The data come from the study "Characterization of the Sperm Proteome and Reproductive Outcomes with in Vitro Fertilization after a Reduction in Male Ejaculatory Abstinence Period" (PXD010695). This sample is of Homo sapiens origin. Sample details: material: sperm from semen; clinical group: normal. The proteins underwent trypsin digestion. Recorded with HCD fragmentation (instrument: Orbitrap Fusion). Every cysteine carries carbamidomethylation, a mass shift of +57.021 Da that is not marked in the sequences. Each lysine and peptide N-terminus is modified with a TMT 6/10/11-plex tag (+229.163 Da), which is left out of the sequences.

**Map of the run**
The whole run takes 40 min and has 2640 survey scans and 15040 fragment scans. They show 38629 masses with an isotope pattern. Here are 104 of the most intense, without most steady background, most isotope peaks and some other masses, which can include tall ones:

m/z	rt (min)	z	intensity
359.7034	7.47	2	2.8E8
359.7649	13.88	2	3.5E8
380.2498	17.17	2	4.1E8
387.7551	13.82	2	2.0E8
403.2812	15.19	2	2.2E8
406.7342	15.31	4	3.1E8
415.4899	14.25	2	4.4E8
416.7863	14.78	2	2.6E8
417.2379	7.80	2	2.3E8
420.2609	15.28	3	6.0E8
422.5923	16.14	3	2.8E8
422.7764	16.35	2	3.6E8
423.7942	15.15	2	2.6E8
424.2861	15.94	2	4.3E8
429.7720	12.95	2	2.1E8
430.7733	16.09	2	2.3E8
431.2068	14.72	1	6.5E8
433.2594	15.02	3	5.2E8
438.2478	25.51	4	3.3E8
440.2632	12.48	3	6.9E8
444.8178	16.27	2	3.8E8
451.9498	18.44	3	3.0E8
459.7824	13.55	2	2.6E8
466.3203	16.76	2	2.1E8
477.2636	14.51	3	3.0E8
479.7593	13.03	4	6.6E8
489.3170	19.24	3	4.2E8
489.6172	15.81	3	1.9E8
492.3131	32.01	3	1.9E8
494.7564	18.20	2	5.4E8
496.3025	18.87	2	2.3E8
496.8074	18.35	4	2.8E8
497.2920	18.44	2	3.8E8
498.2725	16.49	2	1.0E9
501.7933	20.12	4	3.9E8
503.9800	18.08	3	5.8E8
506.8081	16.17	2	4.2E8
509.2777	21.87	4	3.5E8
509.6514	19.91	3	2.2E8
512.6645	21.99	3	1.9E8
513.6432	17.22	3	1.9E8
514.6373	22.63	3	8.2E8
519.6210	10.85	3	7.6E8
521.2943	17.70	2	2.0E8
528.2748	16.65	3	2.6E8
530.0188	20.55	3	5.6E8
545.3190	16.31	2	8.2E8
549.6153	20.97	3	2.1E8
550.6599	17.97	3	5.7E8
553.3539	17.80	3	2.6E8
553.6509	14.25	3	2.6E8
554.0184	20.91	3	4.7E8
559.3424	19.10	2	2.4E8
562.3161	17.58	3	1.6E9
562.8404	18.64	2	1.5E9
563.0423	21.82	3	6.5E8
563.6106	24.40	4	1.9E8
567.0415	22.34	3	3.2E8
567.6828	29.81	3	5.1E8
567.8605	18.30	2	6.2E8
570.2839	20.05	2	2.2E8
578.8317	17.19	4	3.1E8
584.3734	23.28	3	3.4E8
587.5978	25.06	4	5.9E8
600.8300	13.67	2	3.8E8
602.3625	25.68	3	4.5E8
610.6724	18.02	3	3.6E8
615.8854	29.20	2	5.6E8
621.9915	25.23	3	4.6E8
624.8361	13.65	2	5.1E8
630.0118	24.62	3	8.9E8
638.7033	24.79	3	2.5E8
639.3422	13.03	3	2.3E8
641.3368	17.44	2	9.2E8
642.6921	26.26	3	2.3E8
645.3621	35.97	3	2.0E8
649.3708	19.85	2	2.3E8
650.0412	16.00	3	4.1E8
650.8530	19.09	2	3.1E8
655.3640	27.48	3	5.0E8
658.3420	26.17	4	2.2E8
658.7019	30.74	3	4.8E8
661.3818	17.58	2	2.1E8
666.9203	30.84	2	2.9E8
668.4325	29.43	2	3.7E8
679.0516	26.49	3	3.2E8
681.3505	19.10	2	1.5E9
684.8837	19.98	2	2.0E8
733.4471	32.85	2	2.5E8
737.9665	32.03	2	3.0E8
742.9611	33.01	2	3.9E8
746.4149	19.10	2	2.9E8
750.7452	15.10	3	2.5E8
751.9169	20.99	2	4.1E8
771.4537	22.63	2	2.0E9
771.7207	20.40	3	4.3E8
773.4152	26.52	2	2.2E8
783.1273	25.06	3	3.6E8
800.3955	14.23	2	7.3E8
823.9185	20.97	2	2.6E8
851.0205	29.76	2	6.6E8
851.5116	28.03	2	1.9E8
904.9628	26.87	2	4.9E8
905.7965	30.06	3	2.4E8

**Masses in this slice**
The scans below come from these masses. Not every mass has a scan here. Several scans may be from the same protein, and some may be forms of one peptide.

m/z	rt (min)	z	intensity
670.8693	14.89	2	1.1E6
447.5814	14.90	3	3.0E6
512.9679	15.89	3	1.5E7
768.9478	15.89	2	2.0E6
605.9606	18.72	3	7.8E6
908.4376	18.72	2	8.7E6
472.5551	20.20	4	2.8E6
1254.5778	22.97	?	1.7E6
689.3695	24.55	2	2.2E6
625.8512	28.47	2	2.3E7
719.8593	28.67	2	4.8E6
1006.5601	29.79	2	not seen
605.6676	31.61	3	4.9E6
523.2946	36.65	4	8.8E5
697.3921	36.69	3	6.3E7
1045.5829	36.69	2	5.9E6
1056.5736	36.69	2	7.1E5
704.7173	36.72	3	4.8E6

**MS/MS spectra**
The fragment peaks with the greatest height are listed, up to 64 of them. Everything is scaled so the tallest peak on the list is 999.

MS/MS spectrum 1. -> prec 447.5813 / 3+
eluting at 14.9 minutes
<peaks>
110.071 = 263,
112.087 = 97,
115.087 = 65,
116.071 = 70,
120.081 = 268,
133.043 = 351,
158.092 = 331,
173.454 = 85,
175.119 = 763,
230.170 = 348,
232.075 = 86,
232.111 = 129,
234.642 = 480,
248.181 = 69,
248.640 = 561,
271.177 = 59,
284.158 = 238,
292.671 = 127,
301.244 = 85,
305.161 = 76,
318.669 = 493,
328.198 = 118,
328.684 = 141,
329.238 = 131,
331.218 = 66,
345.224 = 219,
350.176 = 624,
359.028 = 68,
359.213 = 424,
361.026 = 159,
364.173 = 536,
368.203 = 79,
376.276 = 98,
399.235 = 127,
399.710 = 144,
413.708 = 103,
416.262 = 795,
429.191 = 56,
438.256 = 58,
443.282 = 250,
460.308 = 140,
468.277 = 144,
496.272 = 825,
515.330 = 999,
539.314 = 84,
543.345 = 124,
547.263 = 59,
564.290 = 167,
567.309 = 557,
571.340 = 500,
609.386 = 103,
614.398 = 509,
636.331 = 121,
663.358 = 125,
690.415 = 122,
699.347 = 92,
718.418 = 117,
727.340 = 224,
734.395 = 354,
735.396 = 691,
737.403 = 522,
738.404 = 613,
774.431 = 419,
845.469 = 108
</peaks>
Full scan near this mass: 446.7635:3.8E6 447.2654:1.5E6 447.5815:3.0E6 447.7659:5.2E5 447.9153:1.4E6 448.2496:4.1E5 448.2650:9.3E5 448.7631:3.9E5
Match: EHACVVAGLR (0.99)
Protein: Prostamide/prostaglandin F synthase (PRXL2B, Q8TBF2)
Peak labels:
<peaks>
110.071 = 263 immonium H,
112.087 = 97 immonium R-NH3,
115.087 = 65 ?,
116.071 = 70 ?,
120.081 = 268 ?,
133.043 = 351 immonium C(cam),
158.092 = 331 y1-NH3,
173.454 = 85 ?,
175.119 = 763 y1,
230.170 = 348 cleaved tag,
232.075 = 86 int. AC,
232.111 = 129 ?,
234.642 = 480 ?,
248.181 = 69 ?,
248.640 = 561 b2(2+),
271.177 = 59 y2-NH3,
284.158 = 238 b3(2+),
292.671 = 127 ?,
301.244 = 85 ?,
305.161 = 76 ?,
318.669 = 493 ?,
328.198 = 118 y3-NH3,
328.684 = 141 ?,
329.238 = 131 ?,
331.218 = 66 a1,
345.224 = 219 y3,
350.176 = 624 ?,
359.028 = 68 ?,
359.213 = 424 b1,
361.026 = 159 ?,
364.173 = 536 b4(2+),
368.203 = 79 ?,
376.276 = 98 ?,
399.235 = 127 y4-NH3,
399.710 = 144 ?,
413.708 = 103 b5(2+),
416.262 = 795 y4,
429.191 = 56 ?,
438.256 = 58 ?,
443.282 = 250 ?,
460.308 = 140 ?,
468.277 = 144 a2,
496.272 = 825 b2,
515.330 = 999 y5,
539.314 = 84 a3,
543.345 = 124 ?,
547.263 = 59 ?,
564.290 = 167 ?,
567.309 = 557 b3,
571.340 = 500 ?,
609.386 = 103 ?,
614.398 = 509 y6,
636.331 = 121 ?,
663.358 = 125 ?,
690.415 = 122 ?,
699.347 = 92 a4,
718.418 = 117 ?,
727.340 = 224 b4,
734.395 = 354 ?,
735.396 = 691 ?,
737.403 = 522 ?,
738.404 = 613 ?,
774.431 = 419 y7,
845.469 = 108 y8
</peaks>

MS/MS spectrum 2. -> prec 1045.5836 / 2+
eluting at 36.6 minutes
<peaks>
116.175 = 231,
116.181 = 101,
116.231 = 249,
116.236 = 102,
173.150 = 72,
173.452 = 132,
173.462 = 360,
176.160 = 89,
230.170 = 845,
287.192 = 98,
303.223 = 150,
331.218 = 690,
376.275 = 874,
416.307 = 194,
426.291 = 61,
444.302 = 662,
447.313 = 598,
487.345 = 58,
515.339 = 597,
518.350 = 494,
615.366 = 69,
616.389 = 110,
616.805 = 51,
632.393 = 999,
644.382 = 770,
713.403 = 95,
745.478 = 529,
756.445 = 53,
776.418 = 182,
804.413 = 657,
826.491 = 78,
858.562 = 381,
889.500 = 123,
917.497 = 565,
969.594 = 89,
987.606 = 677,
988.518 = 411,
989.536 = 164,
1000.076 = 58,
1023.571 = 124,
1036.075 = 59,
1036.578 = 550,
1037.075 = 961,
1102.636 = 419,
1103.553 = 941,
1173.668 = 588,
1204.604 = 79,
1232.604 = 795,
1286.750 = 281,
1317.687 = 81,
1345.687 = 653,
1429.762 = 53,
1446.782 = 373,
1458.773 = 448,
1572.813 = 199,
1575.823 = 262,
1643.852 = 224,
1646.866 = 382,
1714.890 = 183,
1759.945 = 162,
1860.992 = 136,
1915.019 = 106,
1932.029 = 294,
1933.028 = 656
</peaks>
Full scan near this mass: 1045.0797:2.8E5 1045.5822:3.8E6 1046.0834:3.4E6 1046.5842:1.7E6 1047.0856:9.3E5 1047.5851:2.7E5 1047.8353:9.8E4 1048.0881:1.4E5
Match: TIAECLADELINAAK (0.99)
Protein: Small ribosomal subunit protein uS7 (RPS5, P46782)
Peak labels:
<peaks>
116.175 = 231 ?,
116.181 = 101 ?,
116.231 = 249 ?,
116.236 = 102 ?,
173.150 = 72 ?,
173.452 = 132 ?,
173.462 = 360 ?,
176.160 = 89 ?,
230.170 = 845 cleaved tag,
287.192 = 98 ?,
303.223 = 150 a1,
331.218 = 690 b1,
376.275 = 874 y1,
416.307 = 194 a2,
426.291 = 61 b2-H2O,
444.302 = 662 b2,
447.313 = 598 y2,
487.345 = 58 a3,
515.339 = 597 b3,
518.350 = 494 y3,
615.366 = 69 y4-NH3,
616.389 = 110 a4,
616.805 = 51 ?,
632.393 = 999 y4,
644.382 = 770 b4,
713.403 = 95 ?,
745.478 = 529 y5,
756.445 = 53 ?,
776.418 = 182 a5,
804.413 = 657 b5,
826.491 = 78 ?,
858.562 = 381 y6,
889.500 = 123 a6,
917.497 = 565 b6,
969.594 = 89 y7-H2O,
987.606 = 677 y7,
988.518 = 411 ?,
989.536 = 164 ?,
1000.076 = 58 ?,
1023.571 = 124 ?,
1036.075 = 59 ?,
1036.578 = 550 parent-H2O(2+),
1037.075 = 961 parent-NH3(2+),
1102.636 = 419 y8,
1103.553 = 941 b8,
1173.668 = 588 y9,
1204.604 = 79 a9,
1232.604 = 795 b9,
1286.750 = 281 y10,
1317.687 = 81 a10,
1345.687 = 653 b10,
1429.762 = 53 y11-NH3,
1446.782 = 373 y11,
1458.773 = 448 b11,
1572.813 = 199 b12,
1575.823 = 262 y12,
1643.852 = 224 b13,
1646.866 = 382 y13,
1714.890 = 183 b14,
1759.945 = 162 y14,
1860.992 = 136 ?,
1915.019 = 106 ?,
1932.029 = 294 ?,
1933.028 = 656 ?
</peaks>

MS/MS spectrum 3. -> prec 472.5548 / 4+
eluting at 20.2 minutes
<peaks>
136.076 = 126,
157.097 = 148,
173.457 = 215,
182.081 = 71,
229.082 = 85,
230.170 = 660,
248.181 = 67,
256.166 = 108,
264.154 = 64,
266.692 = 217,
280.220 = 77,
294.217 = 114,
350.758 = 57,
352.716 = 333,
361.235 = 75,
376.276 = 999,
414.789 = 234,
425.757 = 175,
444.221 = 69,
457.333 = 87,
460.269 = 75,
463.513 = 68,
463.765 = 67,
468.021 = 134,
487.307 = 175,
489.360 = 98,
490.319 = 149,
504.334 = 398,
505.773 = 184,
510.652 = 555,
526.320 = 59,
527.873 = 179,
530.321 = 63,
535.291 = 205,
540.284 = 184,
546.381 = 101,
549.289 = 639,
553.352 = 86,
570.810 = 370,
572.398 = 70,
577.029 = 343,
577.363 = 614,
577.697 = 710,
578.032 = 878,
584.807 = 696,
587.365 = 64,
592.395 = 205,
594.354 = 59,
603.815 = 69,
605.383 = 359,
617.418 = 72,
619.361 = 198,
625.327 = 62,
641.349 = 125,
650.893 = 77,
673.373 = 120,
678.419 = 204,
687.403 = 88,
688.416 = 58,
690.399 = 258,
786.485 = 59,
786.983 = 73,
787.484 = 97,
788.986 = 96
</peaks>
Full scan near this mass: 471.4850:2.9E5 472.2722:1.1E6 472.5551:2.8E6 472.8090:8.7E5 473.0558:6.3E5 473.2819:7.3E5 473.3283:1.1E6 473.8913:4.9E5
Match: KIQLLEGDRK (0.85) or anything else (0.15)
Protein: Outer dynein arm-docking complex subunit 3 (ODAD3, A5D8V7)
Peak labels:
<peaks>
136.076 = 126 ?,
157.097 = 148 ?,
173.457 = 215 ?,
182.081 = 71 ?,
229.082 = 85 ?,
230.170 = 660 cleaved tag,
248.181 = 67 ?,
256.166 = 108 ?,
264.154 = 64 ?,
266.692 = 217 y2(2+),
280.220 = 77 ?,
294.217 = 114 b1(2+),
350.758 = 57 b2(2+),
352.716 = 333 y4(2+),
361.235 = 75 ?,
376.276 = 999 y1,
414.789 = 234 b3(2+),
425.757 = 175 ?,
444.221 = 69 ?,
457.333 = 87 ?,
460.269 = 75 ?,
463.513 = 68 ?,
463.765 = 67 ?,
468.021 = 134 ?,
487.307 = 175 ?,
489.360 = 98 ?,
490.319 = 149 ?,
504.334 = 398 ?,
505.773 = 184 ?,
510.652 = 555 ?,
526.320 = 59 ?,
527.873 = 179 b5(2+),
530.321 = 63 y7(2+),
535.291 = 205 ?,
540.284 = 184 ?,
546.381 = 101 ?,
549.289 = 639 ?,
553.352 = 86 ?,
570.810 = 370 ?,
572.398 = 70 ?,
577.029 = 343 ?,
577.363 = 614 ?,
577.697 = 710 ?,
578.032 = 878 ?,
584.807 = 696 ?,
587.365 = 64 ?,
592.395 = 205 b6(2+),
594.354 = 59 y8(2+),
603.815 = 69 ?,
605.383 = 359 ?,
617.418 = 72 ?,
619.361 = 198 ?,
625.327 = 62 ?,
641.349 = 125 ?,
650.893 = 77 y9(2+),
673.373 = 120 ?,
678.419 = 204 b8(2+),
687.403 = 88 y4-NH3,
688.416 = 58 ?,
690.399 = 258 ?,
786.485 = 59 ?,
786.983 = 73 ?,
787.484 = 97 ?,
788.986 = 96 ?
</peaks>

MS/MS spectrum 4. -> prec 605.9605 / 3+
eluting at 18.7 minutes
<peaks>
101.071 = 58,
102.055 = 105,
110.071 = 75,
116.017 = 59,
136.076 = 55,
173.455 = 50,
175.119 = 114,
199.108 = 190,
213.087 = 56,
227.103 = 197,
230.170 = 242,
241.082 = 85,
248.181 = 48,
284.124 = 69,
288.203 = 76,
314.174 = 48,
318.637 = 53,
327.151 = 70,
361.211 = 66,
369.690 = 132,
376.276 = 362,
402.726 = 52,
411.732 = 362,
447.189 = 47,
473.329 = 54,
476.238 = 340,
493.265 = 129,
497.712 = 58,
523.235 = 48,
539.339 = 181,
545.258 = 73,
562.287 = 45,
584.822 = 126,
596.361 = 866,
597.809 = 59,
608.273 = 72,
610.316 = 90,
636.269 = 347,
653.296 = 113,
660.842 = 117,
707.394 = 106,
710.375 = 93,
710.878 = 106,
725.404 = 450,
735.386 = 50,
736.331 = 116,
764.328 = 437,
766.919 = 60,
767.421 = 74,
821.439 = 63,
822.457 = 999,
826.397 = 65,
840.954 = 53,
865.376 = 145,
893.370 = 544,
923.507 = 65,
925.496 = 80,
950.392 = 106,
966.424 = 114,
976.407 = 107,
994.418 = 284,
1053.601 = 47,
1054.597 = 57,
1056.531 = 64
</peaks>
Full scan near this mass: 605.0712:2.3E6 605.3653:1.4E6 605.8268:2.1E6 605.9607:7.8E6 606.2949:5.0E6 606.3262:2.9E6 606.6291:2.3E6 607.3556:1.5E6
Match: MDCQETPEGYK (0.99)
Protein: Filamin-B (FLNB, O75369)
Peak labels:
<peaks>
101.071 = 58 immonium Q,
102.055 = 105 immonium E,
110.071 = 75 ?,
116.017 = 59 ?,
136.076 = 55 immonium Y,
173.455 = 50 ?,
175.119 = 114 ?,
199.108 = 190 int. TP,
213.087 = 56 ?,
227.103 = 197 int. PE,
230.170 = 242 cleaved tag,
241.082 = 85 ?,
248.181 = 48 ?,
284.124 = 69 int. PEG,
288.203 = 76 ?,
314.174 = 48 ?,
318.637 = 53 ?,
327.151 = 70 ?,
361.211 = 66 b1,
369.690 = 132 ?,
376.276 = 362 y1,
402.726 = 52 y5-H2O(2+),
411.732 = 362 y5(2+),
447.189 = 47 int. PEGY,
473.329 = 54 ?,
476.238 = 340 b2,
493.265 = 129 ?,
497.712 = 58 ?,
523.235 = 48 ?,
539.339 = 181 y2,
545.258 = 73 ?,
562.287 = 45 ?,
584.822 = 126 ?,
596.361 = 866 y3,
597.809 = 59 ?,
608.273 = 72 a3,
610.316 = 90 ?,
636.269 = 347 b3,
653.296 = 113 ?,
660.842 = 117 ?,
707.394 = 106 y4-H2O,
710.375 = 93 ?,
710.878 = 106 ?,
725.404 = 450 y4,
735.386 = 50 ?,
736.331 = 116 a4,
764.328 = 437 b4,
766.919 = 60 ?,
767.421 = 74 ?,
821.439 = 63 ?,
822.457 = 999 y5,
826.397 = 65 ?,
840.954 = 53 ?,
865.376 = 145 a5,
893.370 = 544 b5,
923.507 = 65 y6,
925.496 = 80 ?,
950.392 = 106 ?,
966.424 = 114 a6,
976.407 = 107 b6-H2O,
994.418 = 284 b6,
1053.601 = 47 ?,
1054.597 = 57 ?,
1056.531 = 64 ?
</peaks>

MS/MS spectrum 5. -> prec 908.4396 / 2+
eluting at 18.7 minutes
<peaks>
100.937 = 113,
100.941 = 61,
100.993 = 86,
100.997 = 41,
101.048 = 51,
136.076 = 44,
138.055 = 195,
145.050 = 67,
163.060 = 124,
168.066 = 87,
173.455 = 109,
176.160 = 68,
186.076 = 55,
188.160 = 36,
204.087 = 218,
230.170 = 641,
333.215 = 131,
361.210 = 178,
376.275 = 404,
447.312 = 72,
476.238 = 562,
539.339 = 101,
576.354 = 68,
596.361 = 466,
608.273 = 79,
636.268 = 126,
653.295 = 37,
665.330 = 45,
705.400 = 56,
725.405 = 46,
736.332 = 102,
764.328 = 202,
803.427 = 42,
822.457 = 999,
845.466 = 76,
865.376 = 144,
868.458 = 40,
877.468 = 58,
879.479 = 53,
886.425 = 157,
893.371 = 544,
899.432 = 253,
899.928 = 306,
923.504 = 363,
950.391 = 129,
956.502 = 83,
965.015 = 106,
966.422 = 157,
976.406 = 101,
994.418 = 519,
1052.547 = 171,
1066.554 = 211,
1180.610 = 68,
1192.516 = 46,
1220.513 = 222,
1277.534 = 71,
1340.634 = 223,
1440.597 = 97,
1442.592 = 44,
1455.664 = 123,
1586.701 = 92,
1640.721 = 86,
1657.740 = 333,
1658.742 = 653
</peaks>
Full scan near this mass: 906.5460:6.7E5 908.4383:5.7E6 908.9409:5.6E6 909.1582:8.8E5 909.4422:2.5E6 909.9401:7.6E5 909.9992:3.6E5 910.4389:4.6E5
The same neutral mass as scan 4, at another charge and at about the same time. The peaks in common include scan 4's b5, b6, y1, y2, y3, y4, y5 and y6.
Match: MDCQETPEGYK (0.99)
Protein: Filamin-B (FLNB, O75369)
Peak labels:
<peaks>
100.937 = 113 ?,
100.941 = 61 ?,
100.993 = 86 ?,
100.997 = 41 ?,
101.048 = 51 ?,
136.076 = 44 immonium Y,
138.055 = 195 ?,
145.050 = 67 ?,
163.060 = 124 ?,
168.066 = 87 ?,
173.455 = 109 ?,
176.160 = 68 ?,
186.076 = 55 ?,
188.160 = 36 ?,
204.087 = 218 ?,
230.170 = 641 cleaved tag,
333.215 = 131 a1,
361.210 = 178 b1,
376.275 = 404 y1,
447.312 = 72 ?,
476.238 = 562 b2,
539.339 = 101 y2,
576.354 = 68 ?,
596.361 = 466 y3,
608.273 = 79 a3,
636.268 = 126 b3,
653.295 = 37 ?,
665.330 = 45 ?,
705.400 = 56 ?,
725.405 = 46 y4,
736.332 = 102 a4,
764.328 = 202 b4,
803.427 = 42 ?,
822.457 = 999 y5,
845.466 = 76 ?,
865.376 = 144 a5,
868.458 = 40 ?,
877.468 = 58 ?,
879.479 = 53 ?,
886.425 = 157 ?,
893.371 = 544 b5,
899.432 = 253 parent-H2O(2+),
899.928 = 306 parent-NH3(2+),
923.504 = 363 y6,
950.391 = 129 ?,
956.502 = 83 ?,
965.015 = 106 ?,
966.422 = 157 a6,
976.406 = 101 b6-H2O,
994.418 = 519 b6,
1052.547 = 171 y7,
1066.554 = 211 ?,
1180.610 = 68 y8,
1192.516 = 46 a8,
1220.513 = 222 b8,
1277.534 = 71 b9,
1340.634 = 223 y9,
1440.597 = 97 b10,
1442.592 = 44 ?,
1455.664 = 123 y10,
1586.701 = 92 ?,
1640.721 = 86 ?,
1657.740 = 333 ?,
1658.742 = 653 ?
</peaks>

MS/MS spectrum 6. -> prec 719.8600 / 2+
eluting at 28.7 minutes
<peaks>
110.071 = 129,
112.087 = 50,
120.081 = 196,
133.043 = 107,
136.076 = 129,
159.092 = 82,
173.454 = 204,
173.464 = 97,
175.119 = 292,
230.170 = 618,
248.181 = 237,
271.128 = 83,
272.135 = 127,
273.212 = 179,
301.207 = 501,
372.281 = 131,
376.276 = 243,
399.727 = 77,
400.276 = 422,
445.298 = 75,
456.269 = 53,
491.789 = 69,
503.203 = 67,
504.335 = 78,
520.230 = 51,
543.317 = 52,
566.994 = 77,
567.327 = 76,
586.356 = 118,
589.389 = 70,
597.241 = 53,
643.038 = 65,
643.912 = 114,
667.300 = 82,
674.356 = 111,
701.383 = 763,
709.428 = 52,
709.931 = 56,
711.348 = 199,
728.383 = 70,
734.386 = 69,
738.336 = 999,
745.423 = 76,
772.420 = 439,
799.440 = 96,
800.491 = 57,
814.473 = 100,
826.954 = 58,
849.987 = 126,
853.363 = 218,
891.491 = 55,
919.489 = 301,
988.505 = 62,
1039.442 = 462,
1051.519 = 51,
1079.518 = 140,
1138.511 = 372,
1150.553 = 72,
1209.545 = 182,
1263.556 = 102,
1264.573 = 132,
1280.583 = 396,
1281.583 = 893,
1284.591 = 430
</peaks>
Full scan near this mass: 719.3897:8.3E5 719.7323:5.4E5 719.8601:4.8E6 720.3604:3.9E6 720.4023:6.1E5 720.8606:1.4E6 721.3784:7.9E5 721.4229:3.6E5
Match: AVWDAFCANR (0.99)
Protein: Trafficking protein particle complex subunit 11 (TRAPPC11, Q7Z392)
Peak labels:
<peaks>
110.071 = 129 ?,
112.087 = 50 immonium R-NH3,
120.081 = 196 immonium F,
133.043 = 107 immonium C(cam),
136.076 = 129 ?,
159.092 = 82 immonium W,
173.454 = 204 ?,
173.464 = 97 ?,
175.119 = 292 y1,
230.170 = 618 cleaved tag,
248.181 = 237 ?,
271.128 = 83 ?,
272.135 = 127 y2-NH3,
273.212 = 179 a1,
301.207 = 501 b1,
372.281 = 131 a2,
376.276 = 243 ?,
399.727 = 77 ?,
400.276 = 422 b2,
445.298 = 75 ?,
456.269 = 53 ?,
491.789 = 69 ?,
503.203 = 67 y4-NH3,
504.335 = 78 ?,
520.230 = 51 y4,
543.317 = 52 ?,
566.994 = 77 ?,
567.327 = 76 ?,
586.356 = 118 b3,
589.389 = 70 ?,
597.241 = 53 ?,
643.038 = 65 ?,
643.912 = 114 ?,
667.300 = 82 y5,
674.356 = 111 ?,
701.383 = 763 b4,
709.428 = 52 ?,
709.931 = 56 ?,
711.348 = 199 parent-NH3(2+),
728.383 = 70 ?,
734.386 = 69 ?,
738.336 = 999 y6,
745.423 = 76 ?,
772.420 = 439 b5,
799.440 = 96 ?,
800.491 = 57 ?,
814.473 = 100 ?,
826.954 = 58 ?,
849.987 = 126 ?,
853.363 = 218 y7,
891.491 = 55 a6,
919.489 = 301 b6,
988.505 = 62 ?,
1039.442 = 462 y8,
1051.519 = 51 a7,
1079.518 = 140 b7,
1138.511 = 372 y9,
1150.553 = 72 b8,
1209.545 = 182 ?,
1263.556 = 102 ?,
1264.573 = 132 ?,
1280.583 = 396 ?,
1281.583 = 893 ?,
1284.591 = 430 ?
</peaks>

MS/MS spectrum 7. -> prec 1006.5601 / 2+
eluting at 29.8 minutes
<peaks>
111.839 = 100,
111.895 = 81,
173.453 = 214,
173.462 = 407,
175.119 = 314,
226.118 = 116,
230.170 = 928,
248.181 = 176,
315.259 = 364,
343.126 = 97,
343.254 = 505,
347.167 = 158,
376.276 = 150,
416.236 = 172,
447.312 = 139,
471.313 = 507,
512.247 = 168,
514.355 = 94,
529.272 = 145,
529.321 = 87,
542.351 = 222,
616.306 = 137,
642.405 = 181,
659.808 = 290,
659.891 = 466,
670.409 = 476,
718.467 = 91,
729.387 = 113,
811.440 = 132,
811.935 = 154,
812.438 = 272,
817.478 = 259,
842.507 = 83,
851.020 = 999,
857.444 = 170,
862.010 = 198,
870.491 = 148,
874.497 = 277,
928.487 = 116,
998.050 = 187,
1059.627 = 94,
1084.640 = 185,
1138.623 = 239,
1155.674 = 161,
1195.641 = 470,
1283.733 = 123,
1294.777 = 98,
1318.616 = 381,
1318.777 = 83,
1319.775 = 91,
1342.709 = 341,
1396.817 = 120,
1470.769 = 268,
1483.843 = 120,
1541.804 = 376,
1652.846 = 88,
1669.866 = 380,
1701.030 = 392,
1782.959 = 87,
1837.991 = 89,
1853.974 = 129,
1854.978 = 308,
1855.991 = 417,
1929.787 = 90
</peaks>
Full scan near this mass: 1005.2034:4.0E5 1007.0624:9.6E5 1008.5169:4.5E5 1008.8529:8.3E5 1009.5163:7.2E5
Match: IQAQFGPLAQLSPQER (0.99)
Protein: Signal transducer and activator of transcription 5B (STAT5B, P51692)
Peak labels:
<peaks>
111.839 = 100 ?,
111.895 = 81 ?,
173.453 = 214 ?,
173.462 = 407 ?,
175.119 = 314 y1,
226.118 = 116 int. PQ,
230.170 = 928 cleaved tag,
248.181 = 176 ?,
315.259 = 364 a1,
343.126 = 97 ?,
343.254 = 505 b1,
347.167 = 158 ?,
376.276 = 150 ?,
416.236 = 172 ?,
447.312 = 139 ?,
471.313 = 507 b2,
512.247 = 168 y4-NH3,
514.355 = 94 a3,
529.272 = 145 y4,
529.321 = 87 ?,
542.351 = 222 b3,
616.306 = 137 y5,
642.405 = 181 ?,
659.808 = 290 ?,
659.891 = 466 ?,
670.409 = 476 b4,
718.467 = 91 ?,
729.387 = 113 y6,
811.440 = 132 ?,
811.935 = 154 ?,
812.438 = 272 ?,
817.478 = 259 b5,
842.507 = 83 ?,
851.020 = 999 ?,
857.444 = 170 y7,
862.010 = 198 ?,
870.491 = 148 ?,
874.497 = 277 b6,
928.487 = 116 y8,
998.050 = 187 parent-NH3(2+),
1059.627 = 94 ?,
1084.640 = 185 b8,
1138.623 = 239 y10,
1155.674 = 161 b9,
1195.641 = 470 y11,
1283.733 = 123 b10,
1294.777 = 98 ?,
1318.616 = 381 ?,
1318.777 = 83 ?,
1319.775 = 91 ?,
1342.709 = 341 y12,
1396.817 = 120 b11,
1470.769 = 268 y13,
1483.843 = 120 b12,
1541.804 = 376 y14,
1652.846 = 88 y15-NH3,
1669.866 = 380 y15,
1701.030 = 392 ?,
1782.959 = 87 ?,
1837.991 = 89 b15,
1853.974 = 129 ?,
1854.978 = 308 ?,
1855.991 = 417 ?,
1929.787 = 90 ?
</peaks>

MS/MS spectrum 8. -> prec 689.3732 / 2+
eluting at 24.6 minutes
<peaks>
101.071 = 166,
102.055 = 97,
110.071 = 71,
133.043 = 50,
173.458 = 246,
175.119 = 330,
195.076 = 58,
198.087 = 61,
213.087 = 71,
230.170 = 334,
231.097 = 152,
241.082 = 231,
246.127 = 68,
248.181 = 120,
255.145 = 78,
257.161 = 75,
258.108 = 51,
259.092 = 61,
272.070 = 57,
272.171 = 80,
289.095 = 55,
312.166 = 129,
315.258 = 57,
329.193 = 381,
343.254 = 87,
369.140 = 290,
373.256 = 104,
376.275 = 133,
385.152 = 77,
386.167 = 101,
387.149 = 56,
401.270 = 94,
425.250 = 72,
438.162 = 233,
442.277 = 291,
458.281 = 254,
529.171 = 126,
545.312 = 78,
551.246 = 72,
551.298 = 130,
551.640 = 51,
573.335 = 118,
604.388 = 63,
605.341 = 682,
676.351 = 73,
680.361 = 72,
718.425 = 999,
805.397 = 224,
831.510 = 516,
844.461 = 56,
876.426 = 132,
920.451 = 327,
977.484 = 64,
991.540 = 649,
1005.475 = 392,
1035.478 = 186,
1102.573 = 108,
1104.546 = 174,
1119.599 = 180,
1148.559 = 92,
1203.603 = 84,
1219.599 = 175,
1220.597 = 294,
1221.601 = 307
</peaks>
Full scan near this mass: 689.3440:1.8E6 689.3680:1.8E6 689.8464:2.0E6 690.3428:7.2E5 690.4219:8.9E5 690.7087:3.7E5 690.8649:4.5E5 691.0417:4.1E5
Match: LDSMEAEVVR (0.90)
Protein: Outer dynein arm-docking complex subunit 3 (ODAD3, A5D8V7)
Peak labels:
<peaks>
101.071 = 166 ?,
102.055 = 97 immonium E,
110.071 = 71 ?,
133.043 = 50 ?,
173.458 = 246 ?,
175.119 = 330 y1,
195.076 = 58 ?,
198.087 = 61 ?,
213.087 = 71 ?,
230.170 = 334 cleaved tag,
231.097 = 152 ?,
241.082 = 231 ?,
246.127 = 68 ?,
248.181 = 120 ?,
255.145 = 78 ?,
257.161 = 75 y2-NH3,
258.108 = 51 ?,
259.092 = 61 ?,
272.070 = 57 ?,
272.171 = 80 ?,
289.095 = 55 ?,
312.166 = 129 ?,
315.258 = 57 a1,
329.193 = 381 ?,
343.254 = 87 b1,
369.140 = 290 ?,
373.256 = 104 y3,
376.275 = 133 ?,
385.152 = 77 ?,
386.167 = 101 ?,
387.149 = 56 ?,
401.270 = 94 ?,
425.250 = 72 ?,
438.162 = 233 ?,
442.277 = 291 ?,
458.281 = 254 b2,
529.171 = 126 ?,
545.312 = 78 b3,
551.246 = 72 ?,
551.298 = 130 ?,
551.640 = 51 ?,
573.335 = 118 y5,
604.388 = 63 ?,
605.341 = 682 ?,
676.351 = 73 b4,
680.361 = 72 parent-H2O(2+),
718.425 = 999 ?,
805.397 = 224 b5,
831.510 = 516 ?,
844.461 = 56 ?,
876.426 = 132 b6,
920.451 = 327 y8,
977.484 = 64 a7,
991.540 = 649 ?,
1005.475 = 392 b7,
1035.478 = 186 y9,
1102.573 = 108 ?,
1104.546 = 174 b8,
1119.599 = 180 ?,
1148.559 = 92 ?,
1203.603 = 84 b9,
1219.599 = 175 ?,
1220.597 = 294 ?,
1221.601 = 307 ?
</peaks>

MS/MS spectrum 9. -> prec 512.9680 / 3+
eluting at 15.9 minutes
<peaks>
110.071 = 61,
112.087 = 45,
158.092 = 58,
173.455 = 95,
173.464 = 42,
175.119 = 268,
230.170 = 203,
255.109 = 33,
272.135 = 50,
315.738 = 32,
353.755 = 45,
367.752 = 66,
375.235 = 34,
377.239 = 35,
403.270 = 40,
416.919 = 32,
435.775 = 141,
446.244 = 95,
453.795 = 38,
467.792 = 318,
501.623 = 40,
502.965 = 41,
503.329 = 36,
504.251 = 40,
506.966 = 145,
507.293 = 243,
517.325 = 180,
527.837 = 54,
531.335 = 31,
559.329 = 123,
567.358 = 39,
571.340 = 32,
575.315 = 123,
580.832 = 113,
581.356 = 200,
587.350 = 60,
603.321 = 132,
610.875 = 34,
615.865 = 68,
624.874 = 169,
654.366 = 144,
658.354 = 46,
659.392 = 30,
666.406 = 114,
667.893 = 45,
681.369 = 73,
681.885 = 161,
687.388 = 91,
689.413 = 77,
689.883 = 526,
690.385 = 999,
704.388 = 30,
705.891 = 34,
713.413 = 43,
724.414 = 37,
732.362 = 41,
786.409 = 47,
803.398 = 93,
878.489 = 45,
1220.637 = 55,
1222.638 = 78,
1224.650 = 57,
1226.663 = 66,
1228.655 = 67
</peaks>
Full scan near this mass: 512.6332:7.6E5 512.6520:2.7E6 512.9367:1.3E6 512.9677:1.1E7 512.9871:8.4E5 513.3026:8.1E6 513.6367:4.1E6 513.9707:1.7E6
Match: FKAEVQSNR (0.99)
Protein: Signal transducer and activator of transcription 5B (STAT5B, P51692) (or a close relative)
Peak labels:
<peaks>
110.071 = 61 ?,
112.087 = 45 immonium R-NH3,
158.092 = 58 y1-NH3,
173.455 = 95 ?,
173.464 = 42 ?,
175.119 = 268 y1,
230.170 = 203 cleaved tag,
255.109 = 33 ?,
272.135 = 50 y2-NH3,
315.738 = 32 ?,
353.755 = 45 ?,
367.752 = 66 b2(2+),
375.235 = 34 ?,
377.239 = 35 b1,
403.270 = 40 b3(2+),
416.919 = 32 ?,
435.775 = 141 ?,
446.244 = 95 ?,
453.795 = 38 ?,
467.792 = 318 b4(2+),
501.623 = 40 ?,
502.965 = 41 ?,
503.329 = 36 ?,
504.251 = 40 y4,
506.966 = 145 parent-H2O(3+),
507.293 = 243 parent-NH3(3+),
517.325 = 180 b5(2+),
527.837 = 54 ?,
531.335 = 31 ?,
559.329 = 123 ?,
567.358 = 39 ?,
571.340 = 32 ?,
575.315 = 123 ?,
580.832 = 113 y8(2+),
581.356 = 200 b6(2+),
587.350 = 60 ?,
603.321 = 132 y5,
610.875 = 34 ?,
615.865 = 68 b7-H2O(2+),
624.874 = 169 b7(2+),
654.366 = 144 ?,
658.354 = 46 ?,
659.392 = 30 ?,
666.406 = 114 ?,
667.893 = 45 ?,
681.369 = 73 ?,
681.885 = 161 b8(2+),
687.388 = 91 ?,
689.413 = 77 ?,
689.883 = 526 ?,
690.385 = 999 ?,
704.388 = 30 ?,
705.891 = 34 ?,
713.413 = 43 ?,
724.414 = 37 ?,
732.362 = 41 y6,
786.409 = 47 ?,
803.398 = 93 y7,
878.489 = 45 ?,
1220.637 = 55 ?,
1222.638 = 78 ?,
1224.650 = 57 ?,
1226.663 = 66 ?,
1228.655 = 67 ?
</peaks>

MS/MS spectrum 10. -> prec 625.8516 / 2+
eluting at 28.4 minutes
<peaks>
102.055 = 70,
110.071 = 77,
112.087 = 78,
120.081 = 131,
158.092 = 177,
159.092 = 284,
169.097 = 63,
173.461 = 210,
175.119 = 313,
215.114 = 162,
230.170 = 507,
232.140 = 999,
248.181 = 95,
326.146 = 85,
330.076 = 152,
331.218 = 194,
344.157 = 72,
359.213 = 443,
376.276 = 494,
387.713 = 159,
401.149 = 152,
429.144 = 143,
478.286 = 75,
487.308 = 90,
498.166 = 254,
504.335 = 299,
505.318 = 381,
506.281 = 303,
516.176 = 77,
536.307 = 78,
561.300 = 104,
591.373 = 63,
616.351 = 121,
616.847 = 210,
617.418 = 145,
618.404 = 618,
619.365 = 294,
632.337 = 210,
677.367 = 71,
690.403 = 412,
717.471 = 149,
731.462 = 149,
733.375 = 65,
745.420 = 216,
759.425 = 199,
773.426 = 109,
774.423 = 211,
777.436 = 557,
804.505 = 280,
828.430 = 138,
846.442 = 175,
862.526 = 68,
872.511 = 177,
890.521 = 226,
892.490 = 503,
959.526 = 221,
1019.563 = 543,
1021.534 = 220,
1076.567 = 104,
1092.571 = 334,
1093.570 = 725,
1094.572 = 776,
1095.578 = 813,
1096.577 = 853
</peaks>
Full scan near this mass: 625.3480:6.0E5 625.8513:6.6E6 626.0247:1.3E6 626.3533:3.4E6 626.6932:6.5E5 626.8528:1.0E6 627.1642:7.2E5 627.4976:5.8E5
Match: EFLASLEGR (0.99)
Protein: Outer dynein arm-docking complex subunit 3 (ODAD3, A5D8V7)
Peak labels:
<peaks>
102.055 = 70 immonium E,
110.071 = 77 ?,
112.087 = 78 immonium R-NH3,
120.081 = 131 immonium F,
158.092 = 177 y1-NH3,
159.092 = 284 ?,
169.097 = 63 ?,
173.461 = 210 ?,
175.119 = 313 y1,
215.114 = 162 y2-NH3,
230.170 = 507 cleaved tag,
232.140 = 999 y2,
248.181 = 95 ?,
326.146 = 85 ?,
330.076 = 152 ?,
331.218 = 194 a1,
344.157 = 72 y3-NH3,
359.213 = 443 b1,
376.276 = 494 ?,
387.713 = 159 ?,
401.149 = 152 ?,
429.144 = 143 ?,
478.286 = 75 a2,
487.308 = 90 ?,
498.166 = 254 ?,
504.335 = 299 ?,
505.318 = 381 ?,
506.281 = 303 b2,
516.176 = 77 ?,
536.307 = 78 ?,
561.300 = 104 y5,
591.373 = 63 a3,
616.351 = 121 ?,
616.847 = 210 parent-H2O(2+),
617.418 = 145 ?,
618.404 = 618 ?,
619.365 = 294 b3,
632.337 = 210 y6,
677.367 = 71 ?,
690.403 = 412 b4,
717.471 = 149 ?,
731.462 = 149 ?,
733.375 = 65 ?,
745.420 = 216 y7,
759.425 = 199 b5-H2O,
773.426 = 109 ?,
774.423 = 211 ?,
777.436 = 557 b5,
804.505 = 280 ?,
828.430 = 138 ?,
846.442 = 175 ?,
862.526 = 68 a6,
872.511 = 177 b6-H2O,
890.521 = 226 b6,
892.490 = 503 y8,
959.526 = 221 ?,
1019.563 = 543 b7,
1021.534 = 220 ?,
1076.567 = 104 ?,
1092.571 = 334 ?,
1093.570 = 725 ?,
1094.572 = 776 ?,
1095.578 = 813 ?,
1096.577 = 853 ?
</peaks>

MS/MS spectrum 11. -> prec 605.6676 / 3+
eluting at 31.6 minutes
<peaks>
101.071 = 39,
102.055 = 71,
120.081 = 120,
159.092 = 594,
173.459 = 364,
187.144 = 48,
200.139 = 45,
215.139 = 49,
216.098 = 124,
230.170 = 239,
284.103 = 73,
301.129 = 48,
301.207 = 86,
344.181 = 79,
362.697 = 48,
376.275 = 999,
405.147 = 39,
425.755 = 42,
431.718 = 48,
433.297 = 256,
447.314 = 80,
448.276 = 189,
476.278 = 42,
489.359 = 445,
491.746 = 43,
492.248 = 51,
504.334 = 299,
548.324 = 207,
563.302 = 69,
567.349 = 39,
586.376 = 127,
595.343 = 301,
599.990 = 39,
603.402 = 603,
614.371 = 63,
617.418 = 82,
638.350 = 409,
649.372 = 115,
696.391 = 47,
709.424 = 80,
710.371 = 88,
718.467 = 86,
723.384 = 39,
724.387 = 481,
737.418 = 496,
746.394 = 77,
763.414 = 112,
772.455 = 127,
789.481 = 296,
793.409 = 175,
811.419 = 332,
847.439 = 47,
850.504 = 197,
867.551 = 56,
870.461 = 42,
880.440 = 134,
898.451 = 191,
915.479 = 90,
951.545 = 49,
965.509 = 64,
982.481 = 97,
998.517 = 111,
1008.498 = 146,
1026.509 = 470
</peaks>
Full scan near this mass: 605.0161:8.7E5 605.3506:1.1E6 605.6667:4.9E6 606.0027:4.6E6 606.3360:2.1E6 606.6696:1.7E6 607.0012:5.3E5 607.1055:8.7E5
Match: AFFESSQWNIK (0.99)
Protein: Outer dynein arm-docking complex subunit 3 (ODAD3, A5D8V7)
Peak labels:
<peaks>
101.071 = 39 immonium Q,
102.055 = 71 immonium E,
120.081 = 120 immonium F,
159.092 = 594 immonium W,
173.459 = 364 ?,
187.144 = 48 ?,
200.139 = 45 ?,
215.139 = 49 ?,
216.098 = 124 int. SQ,
230.170 = 239 cleaved tag,
284.103 = 73 ?,
301.129 = 48 int. WN,
301.207 = 86 b1,
344.181 = 79 ?,
362.697 = 48 ?,
376.275 = 999 y1,
405.147 = 39 ?,
425.755 = 42 ?,
431.718 = 48 ?,
433.297 = 256 ?,
447.314 = 80 ?,
448.276 = 189 b2,
476.278 = 42 ?,
489.359 = 445 y2,
491.746 = 43 ?,
492.248 = 51 ?,
504.334 = 299 ?,
548.324 = 207 ?,
563.302 = 69 ?,
567.349 = 39 a3,
586.376 = 127 y3-NH3,
595.343 = 301 b3,
599.990 = 39 parent-NH3(3+),
603.402 = 603 y3,
614.371 = 63 ?,
617.418 = 82 ?,
638.350 = 409 ?,
649.372 = 115 ?,
696.391 = 47 a4,
709.424 = 80 ?,
710.371 = 88 ?,
718.467 = 86 ?,
723.384 = 39 ?,
724.387 = 481 b4,
737.418 = 496 ?,
746.394 = 77 ?,
763.414 = 112 ?,
772.455 = 127 y4-NH3,
789.481 = 296 y4,
793.409 = 175 b5-H2O,
811.419 = 332 b5,
847.439 = 47 ?,
850.504 = 197 ?,
867.551 = 56 ?,
870.461 = 42 a6,
880.440 = 134 b6-H2O,
898.451 = 191 b6,
915.479 = 90 ?,
951.545 = 49 ?,
965.509 = 64 ?,
982.481 = 97 ?,
998.517 = 111 a7,
1008.498 = 146 b7-H2O,
1026.509 = 470 b7
</peaks>
Probable co-eluting peptide: FFNVLTTNTDGK/3 at m/z 605.67, with y2 433.297, y3 548.324, b3 638.350, y4 649.372, b4 737.418, y5 763.414, b5 850.504, b6 951.545, y7 965.509

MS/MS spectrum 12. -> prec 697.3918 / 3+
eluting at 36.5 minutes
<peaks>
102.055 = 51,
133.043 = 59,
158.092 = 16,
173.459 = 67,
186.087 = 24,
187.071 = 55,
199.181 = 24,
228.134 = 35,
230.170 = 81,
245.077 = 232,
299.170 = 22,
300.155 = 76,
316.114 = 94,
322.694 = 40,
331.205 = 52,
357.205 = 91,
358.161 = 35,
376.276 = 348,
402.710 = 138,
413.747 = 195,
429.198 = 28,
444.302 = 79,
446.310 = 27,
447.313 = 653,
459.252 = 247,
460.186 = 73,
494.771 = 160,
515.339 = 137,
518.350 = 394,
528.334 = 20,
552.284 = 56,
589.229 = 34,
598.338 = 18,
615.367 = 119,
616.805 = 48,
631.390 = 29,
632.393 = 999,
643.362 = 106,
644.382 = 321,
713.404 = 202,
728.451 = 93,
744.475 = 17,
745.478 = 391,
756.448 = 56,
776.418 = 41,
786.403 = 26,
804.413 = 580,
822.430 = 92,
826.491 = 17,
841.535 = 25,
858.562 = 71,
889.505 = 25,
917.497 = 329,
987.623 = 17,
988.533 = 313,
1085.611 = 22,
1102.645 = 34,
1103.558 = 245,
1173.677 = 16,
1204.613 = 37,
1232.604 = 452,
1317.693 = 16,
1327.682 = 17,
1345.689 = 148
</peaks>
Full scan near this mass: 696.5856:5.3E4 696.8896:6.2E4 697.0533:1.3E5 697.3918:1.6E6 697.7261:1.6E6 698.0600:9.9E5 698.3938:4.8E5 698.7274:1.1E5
Same neutral mass as scan 2, at another charge and at about the same time. The peaks in common include scan 2's b10, y1, y2, y3, y4, y5, y6 and y9.
Match: TIAECLADELINAAK (0.99)
Protein: Small ribosomal subunit protein uS7 (RPS5, P46782)
Peak labels:
<peaks>
102.055 = 51 immonium E,
133.043 = 59 immonium C(cam),
158.092 = 16 int. NA-CO,
173.459 = 67 ?,
186.087 = 24 int. NA,
187.071 = 55 int. AD,
199.181 = 24 ?,
228.134 = 35 int. IN,
230.170 = 81 cleaved tag,
245.077 = 232 int. DE,
299.170 = 22 int. INA,
300.155 = 76 int. LAD,
316.114 = 94 int. ADE,
322.694 = 40 ?,
331.205 = 52 ?,
357.205 = 91 ?,
358.161 = 35 int. DEL,
376.276 = 348 y1,
402.710 = 138 ?,
413.747 = 195 ?,
429.198 = 28 int. LADE,
444.302 = 79 b2,
446.310 = 27 ?,
447.313 = 653 y2,
459.252 = 247 ?,
460.186 = 73 int. CLAD,
494.771 = 160 ?,
515.339 = 137 b3,
518.350 = 394 y3,
528.334 = 20 ?,
552.284 = 56 ?,
589.229 = 34 ?,
598.338 = 18 ?,
615.367 = 119 y4-NH3,
616.805 = 48 ?,
631.390 = 29 ?,
632.393 = 999 y4,
643.362 = 106 ?,
644.382 = 321 b4,
713.404 = 202 ?,
728.451 = 93 y5-NH3,
744.475 = 17 ?,
745.478 = 391 y5,
756.448 = 56 ?,
776.418 = 41 a5,
786.403 = 26 b5-H2O,
804.413 = 580 b5,
822.430 = 92 ?,
826.491 = 17 ?,
841.535 = 25 y6-NH3,
858.562 = 71 y6,
889.505 = 25 a6,
917.497 = 329 b6,
987.623 = 17 ?,
988.533 = 313 b7,
1085.611 = 22 y8-NH3,
1102.645 = 34 ?,
1103.558 = 245 b8,
1173.677 = 16 y9,
1204.613 = 37 a9,
1232.604 = 452 b9,
1317.693 = 16 a10,
1327.682 = 17 b10-H2O,
1345.689 = 148 b10
</peaks>

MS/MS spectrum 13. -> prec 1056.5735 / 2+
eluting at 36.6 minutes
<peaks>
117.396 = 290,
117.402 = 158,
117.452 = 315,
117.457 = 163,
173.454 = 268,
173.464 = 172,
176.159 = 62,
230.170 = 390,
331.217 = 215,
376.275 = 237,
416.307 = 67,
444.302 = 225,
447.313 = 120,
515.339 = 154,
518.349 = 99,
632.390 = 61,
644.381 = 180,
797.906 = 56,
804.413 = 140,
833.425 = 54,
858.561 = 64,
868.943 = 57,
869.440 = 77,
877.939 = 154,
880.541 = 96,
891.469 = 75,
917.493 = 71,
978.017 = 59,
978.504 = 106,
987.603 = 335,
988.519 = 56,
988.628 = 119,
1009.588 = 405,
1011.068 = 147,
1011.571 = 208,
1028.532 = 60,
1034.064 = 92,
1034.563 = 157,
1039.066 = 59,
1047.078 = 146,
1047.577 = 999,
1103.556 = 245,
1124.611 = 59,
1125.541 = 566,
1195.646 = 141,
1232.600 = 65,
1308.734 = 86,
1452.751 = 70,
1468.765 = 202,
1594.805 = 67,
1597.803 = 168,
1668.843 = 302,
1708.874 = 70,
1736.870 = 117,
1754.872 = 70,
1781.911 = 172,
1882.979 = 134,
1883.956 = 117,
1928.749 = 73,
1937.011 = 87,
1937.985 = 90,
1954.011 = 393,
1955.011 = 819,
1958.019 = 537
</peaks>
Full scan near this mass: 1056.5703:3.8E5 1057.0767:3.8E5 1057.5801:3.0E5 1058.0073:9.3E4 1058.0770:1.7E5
Against scan 12, the neutral mass is about 21.98 Da heavier. Recurring here: scan 12's b4, b5, b6, y1, y2, y3, y4 and y6. Shifted by that mass: that scan's b8 to 1125.541, y9 to 1195.646.
Match: TIAECLADELINAAK with a sodium ion in place of a proton (+21.982 Da) (unlocalised) (0.90)
Protein: Small ribosomal subunit protein uS7 (RPS5, P46782)
Peak labels:
<peaks>
117.396 = 290 ?,
117.402 = 158 ?,
117.452 = 315 ?,
117.457 = 163 ?,
173.454 = 268 ?,
173.464 = 172 ?,
176.159 = 62 ?,
230.170 = 390 cleaved tag,
331.217 = 215 b1,
376.275 = 237 y1,
416.307 = 67 a2,
444.302 = 225 b2,
447.313 = 120 y2,
515.339 = 154 b3,
518.349 = 99 y3,
632.390 = 61 y4,
644.381 = 180 b4,
797.906 = 56 ?,
804.413 = 140 b5,
833.425 = 54 ?,
858.561 = 64 y6,
868.943 = 57 ?,
869.440 = 77 ?,
877.939 = 154 ?,
880.541 = 96 ?,
891.469 = 75 y14(2+),
917.493 = 71 b6,
978.017 = 59 ?,
978.504 = 106 ?,
987.603 = 335 y7,
988.519 = 56 ?,
988.628 = 119 ?,
1009.588 = 405 ?,
1011.068 = 147 ?,
1011.571 = 208 ?,
1028.532 = 60 ?,
1034.064 = 92 ?,
1034.563 = 157 ?,
1039.066 = 59 ?,
1047.078 = 146 ?,
1047.577 = 999 parent-H2O(2+),
1103.556 = 245 ?,
1124.611 = 59 y8,
1125.541 = 566 b8,
1195.646 = 141 y9,
1232.600 = 65 ?,
1308.734 = 86 y10,
1452.751 = 70 ?,
1468.765 = 202 y11,
1594.805 = 67 b12,
1597.803 = 168 y12,
1668.843 = 302 y13,
1708.874 = 70 a14,
1736.870 = 117 b14,
1754.872 = 70 ?,
1781.911 = 172 y14,
1882.979 = 134 ?,
1883.956 = 117 ?,
1928.749 = 73 ?,
1937.011 = 87 ?,
1937.985 = 90 ?,
1954.011 = 393 ?,
1955.011 = 819 ?,
1958.019 = 537 ?
</peaks>

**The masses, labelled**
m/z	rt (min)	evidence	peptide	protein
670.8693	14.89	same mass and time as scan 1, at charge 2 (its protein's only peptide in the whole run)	EHACVVAGLR	PRXL2B (rests on one peptide)
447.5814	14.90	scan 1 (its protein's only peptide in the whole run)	EHACVVAGLR	PRXL2B (rests on one peptide)
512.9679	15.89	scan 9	FKAEVQSNR	STAT5B (or a close relative)
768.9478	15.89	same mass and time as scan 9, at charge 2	FKAEVQSNR	STAT5B (or a close relative)
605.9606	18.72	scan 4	MDCQETPEGYK	FLNB
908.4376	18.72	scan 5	MDCQETPEGYK	FLNB
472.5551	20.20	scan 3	KIQLLEGDRK	ODAD3
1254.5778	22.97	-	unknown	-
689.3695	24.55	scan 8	LDSMEAEVVR	ODAD3
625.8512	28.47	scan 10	EFLASLEGR	ODAD3
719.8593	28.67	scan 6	AVWDAFCANR	TRAPPC11
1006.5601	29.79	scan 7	IQAQFGPLAQLSPQER	STAT5B
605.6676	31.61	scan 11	AFFESSQWNIK	ODAD3
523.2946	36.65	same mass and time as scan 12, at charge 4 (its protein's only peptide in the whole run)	TIAECLADELINAAK	RPS5 (rests on one peptide)
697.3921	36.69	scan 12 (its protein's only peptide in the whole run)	TIAECLADELINAAK	RPS5 (rests on one peptide)
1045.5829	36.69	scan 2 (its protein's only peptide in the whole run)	TIAECLADELINAAK	RPS5 (rests on one peptide)
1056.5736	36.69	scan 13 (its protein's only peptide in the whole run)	TIAECLADELINAAK and a sodium ion in place of a proton (+21.982 Da), position not fixed by the fragments	RPS5 (rests on one peptide)
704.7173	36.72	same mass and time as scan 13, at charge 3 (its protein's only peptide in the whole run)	TIAECLADELINAAK and a sodium ion in place of a proton (+21.982 Da), position not fixed by the fragments	RPS5 (rests on one peptide)

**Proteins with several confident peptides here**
- Scans 3, 8, 10 and 11: 4 peptides of Outer dynein arm-docking complex subunit 3 (ODAD3, A5D8V7). These scans cover residues 77-97, 248-257 and 530-538 of its 595 residues.
- Scans 7 and 9: 2 peptides of Signal transducer and activator of transcription 5B (STAT5B, P51692). These scans cover residues 182-197 and 515-523 of its 787 residues. 1 of the peptides could also come from a close relative.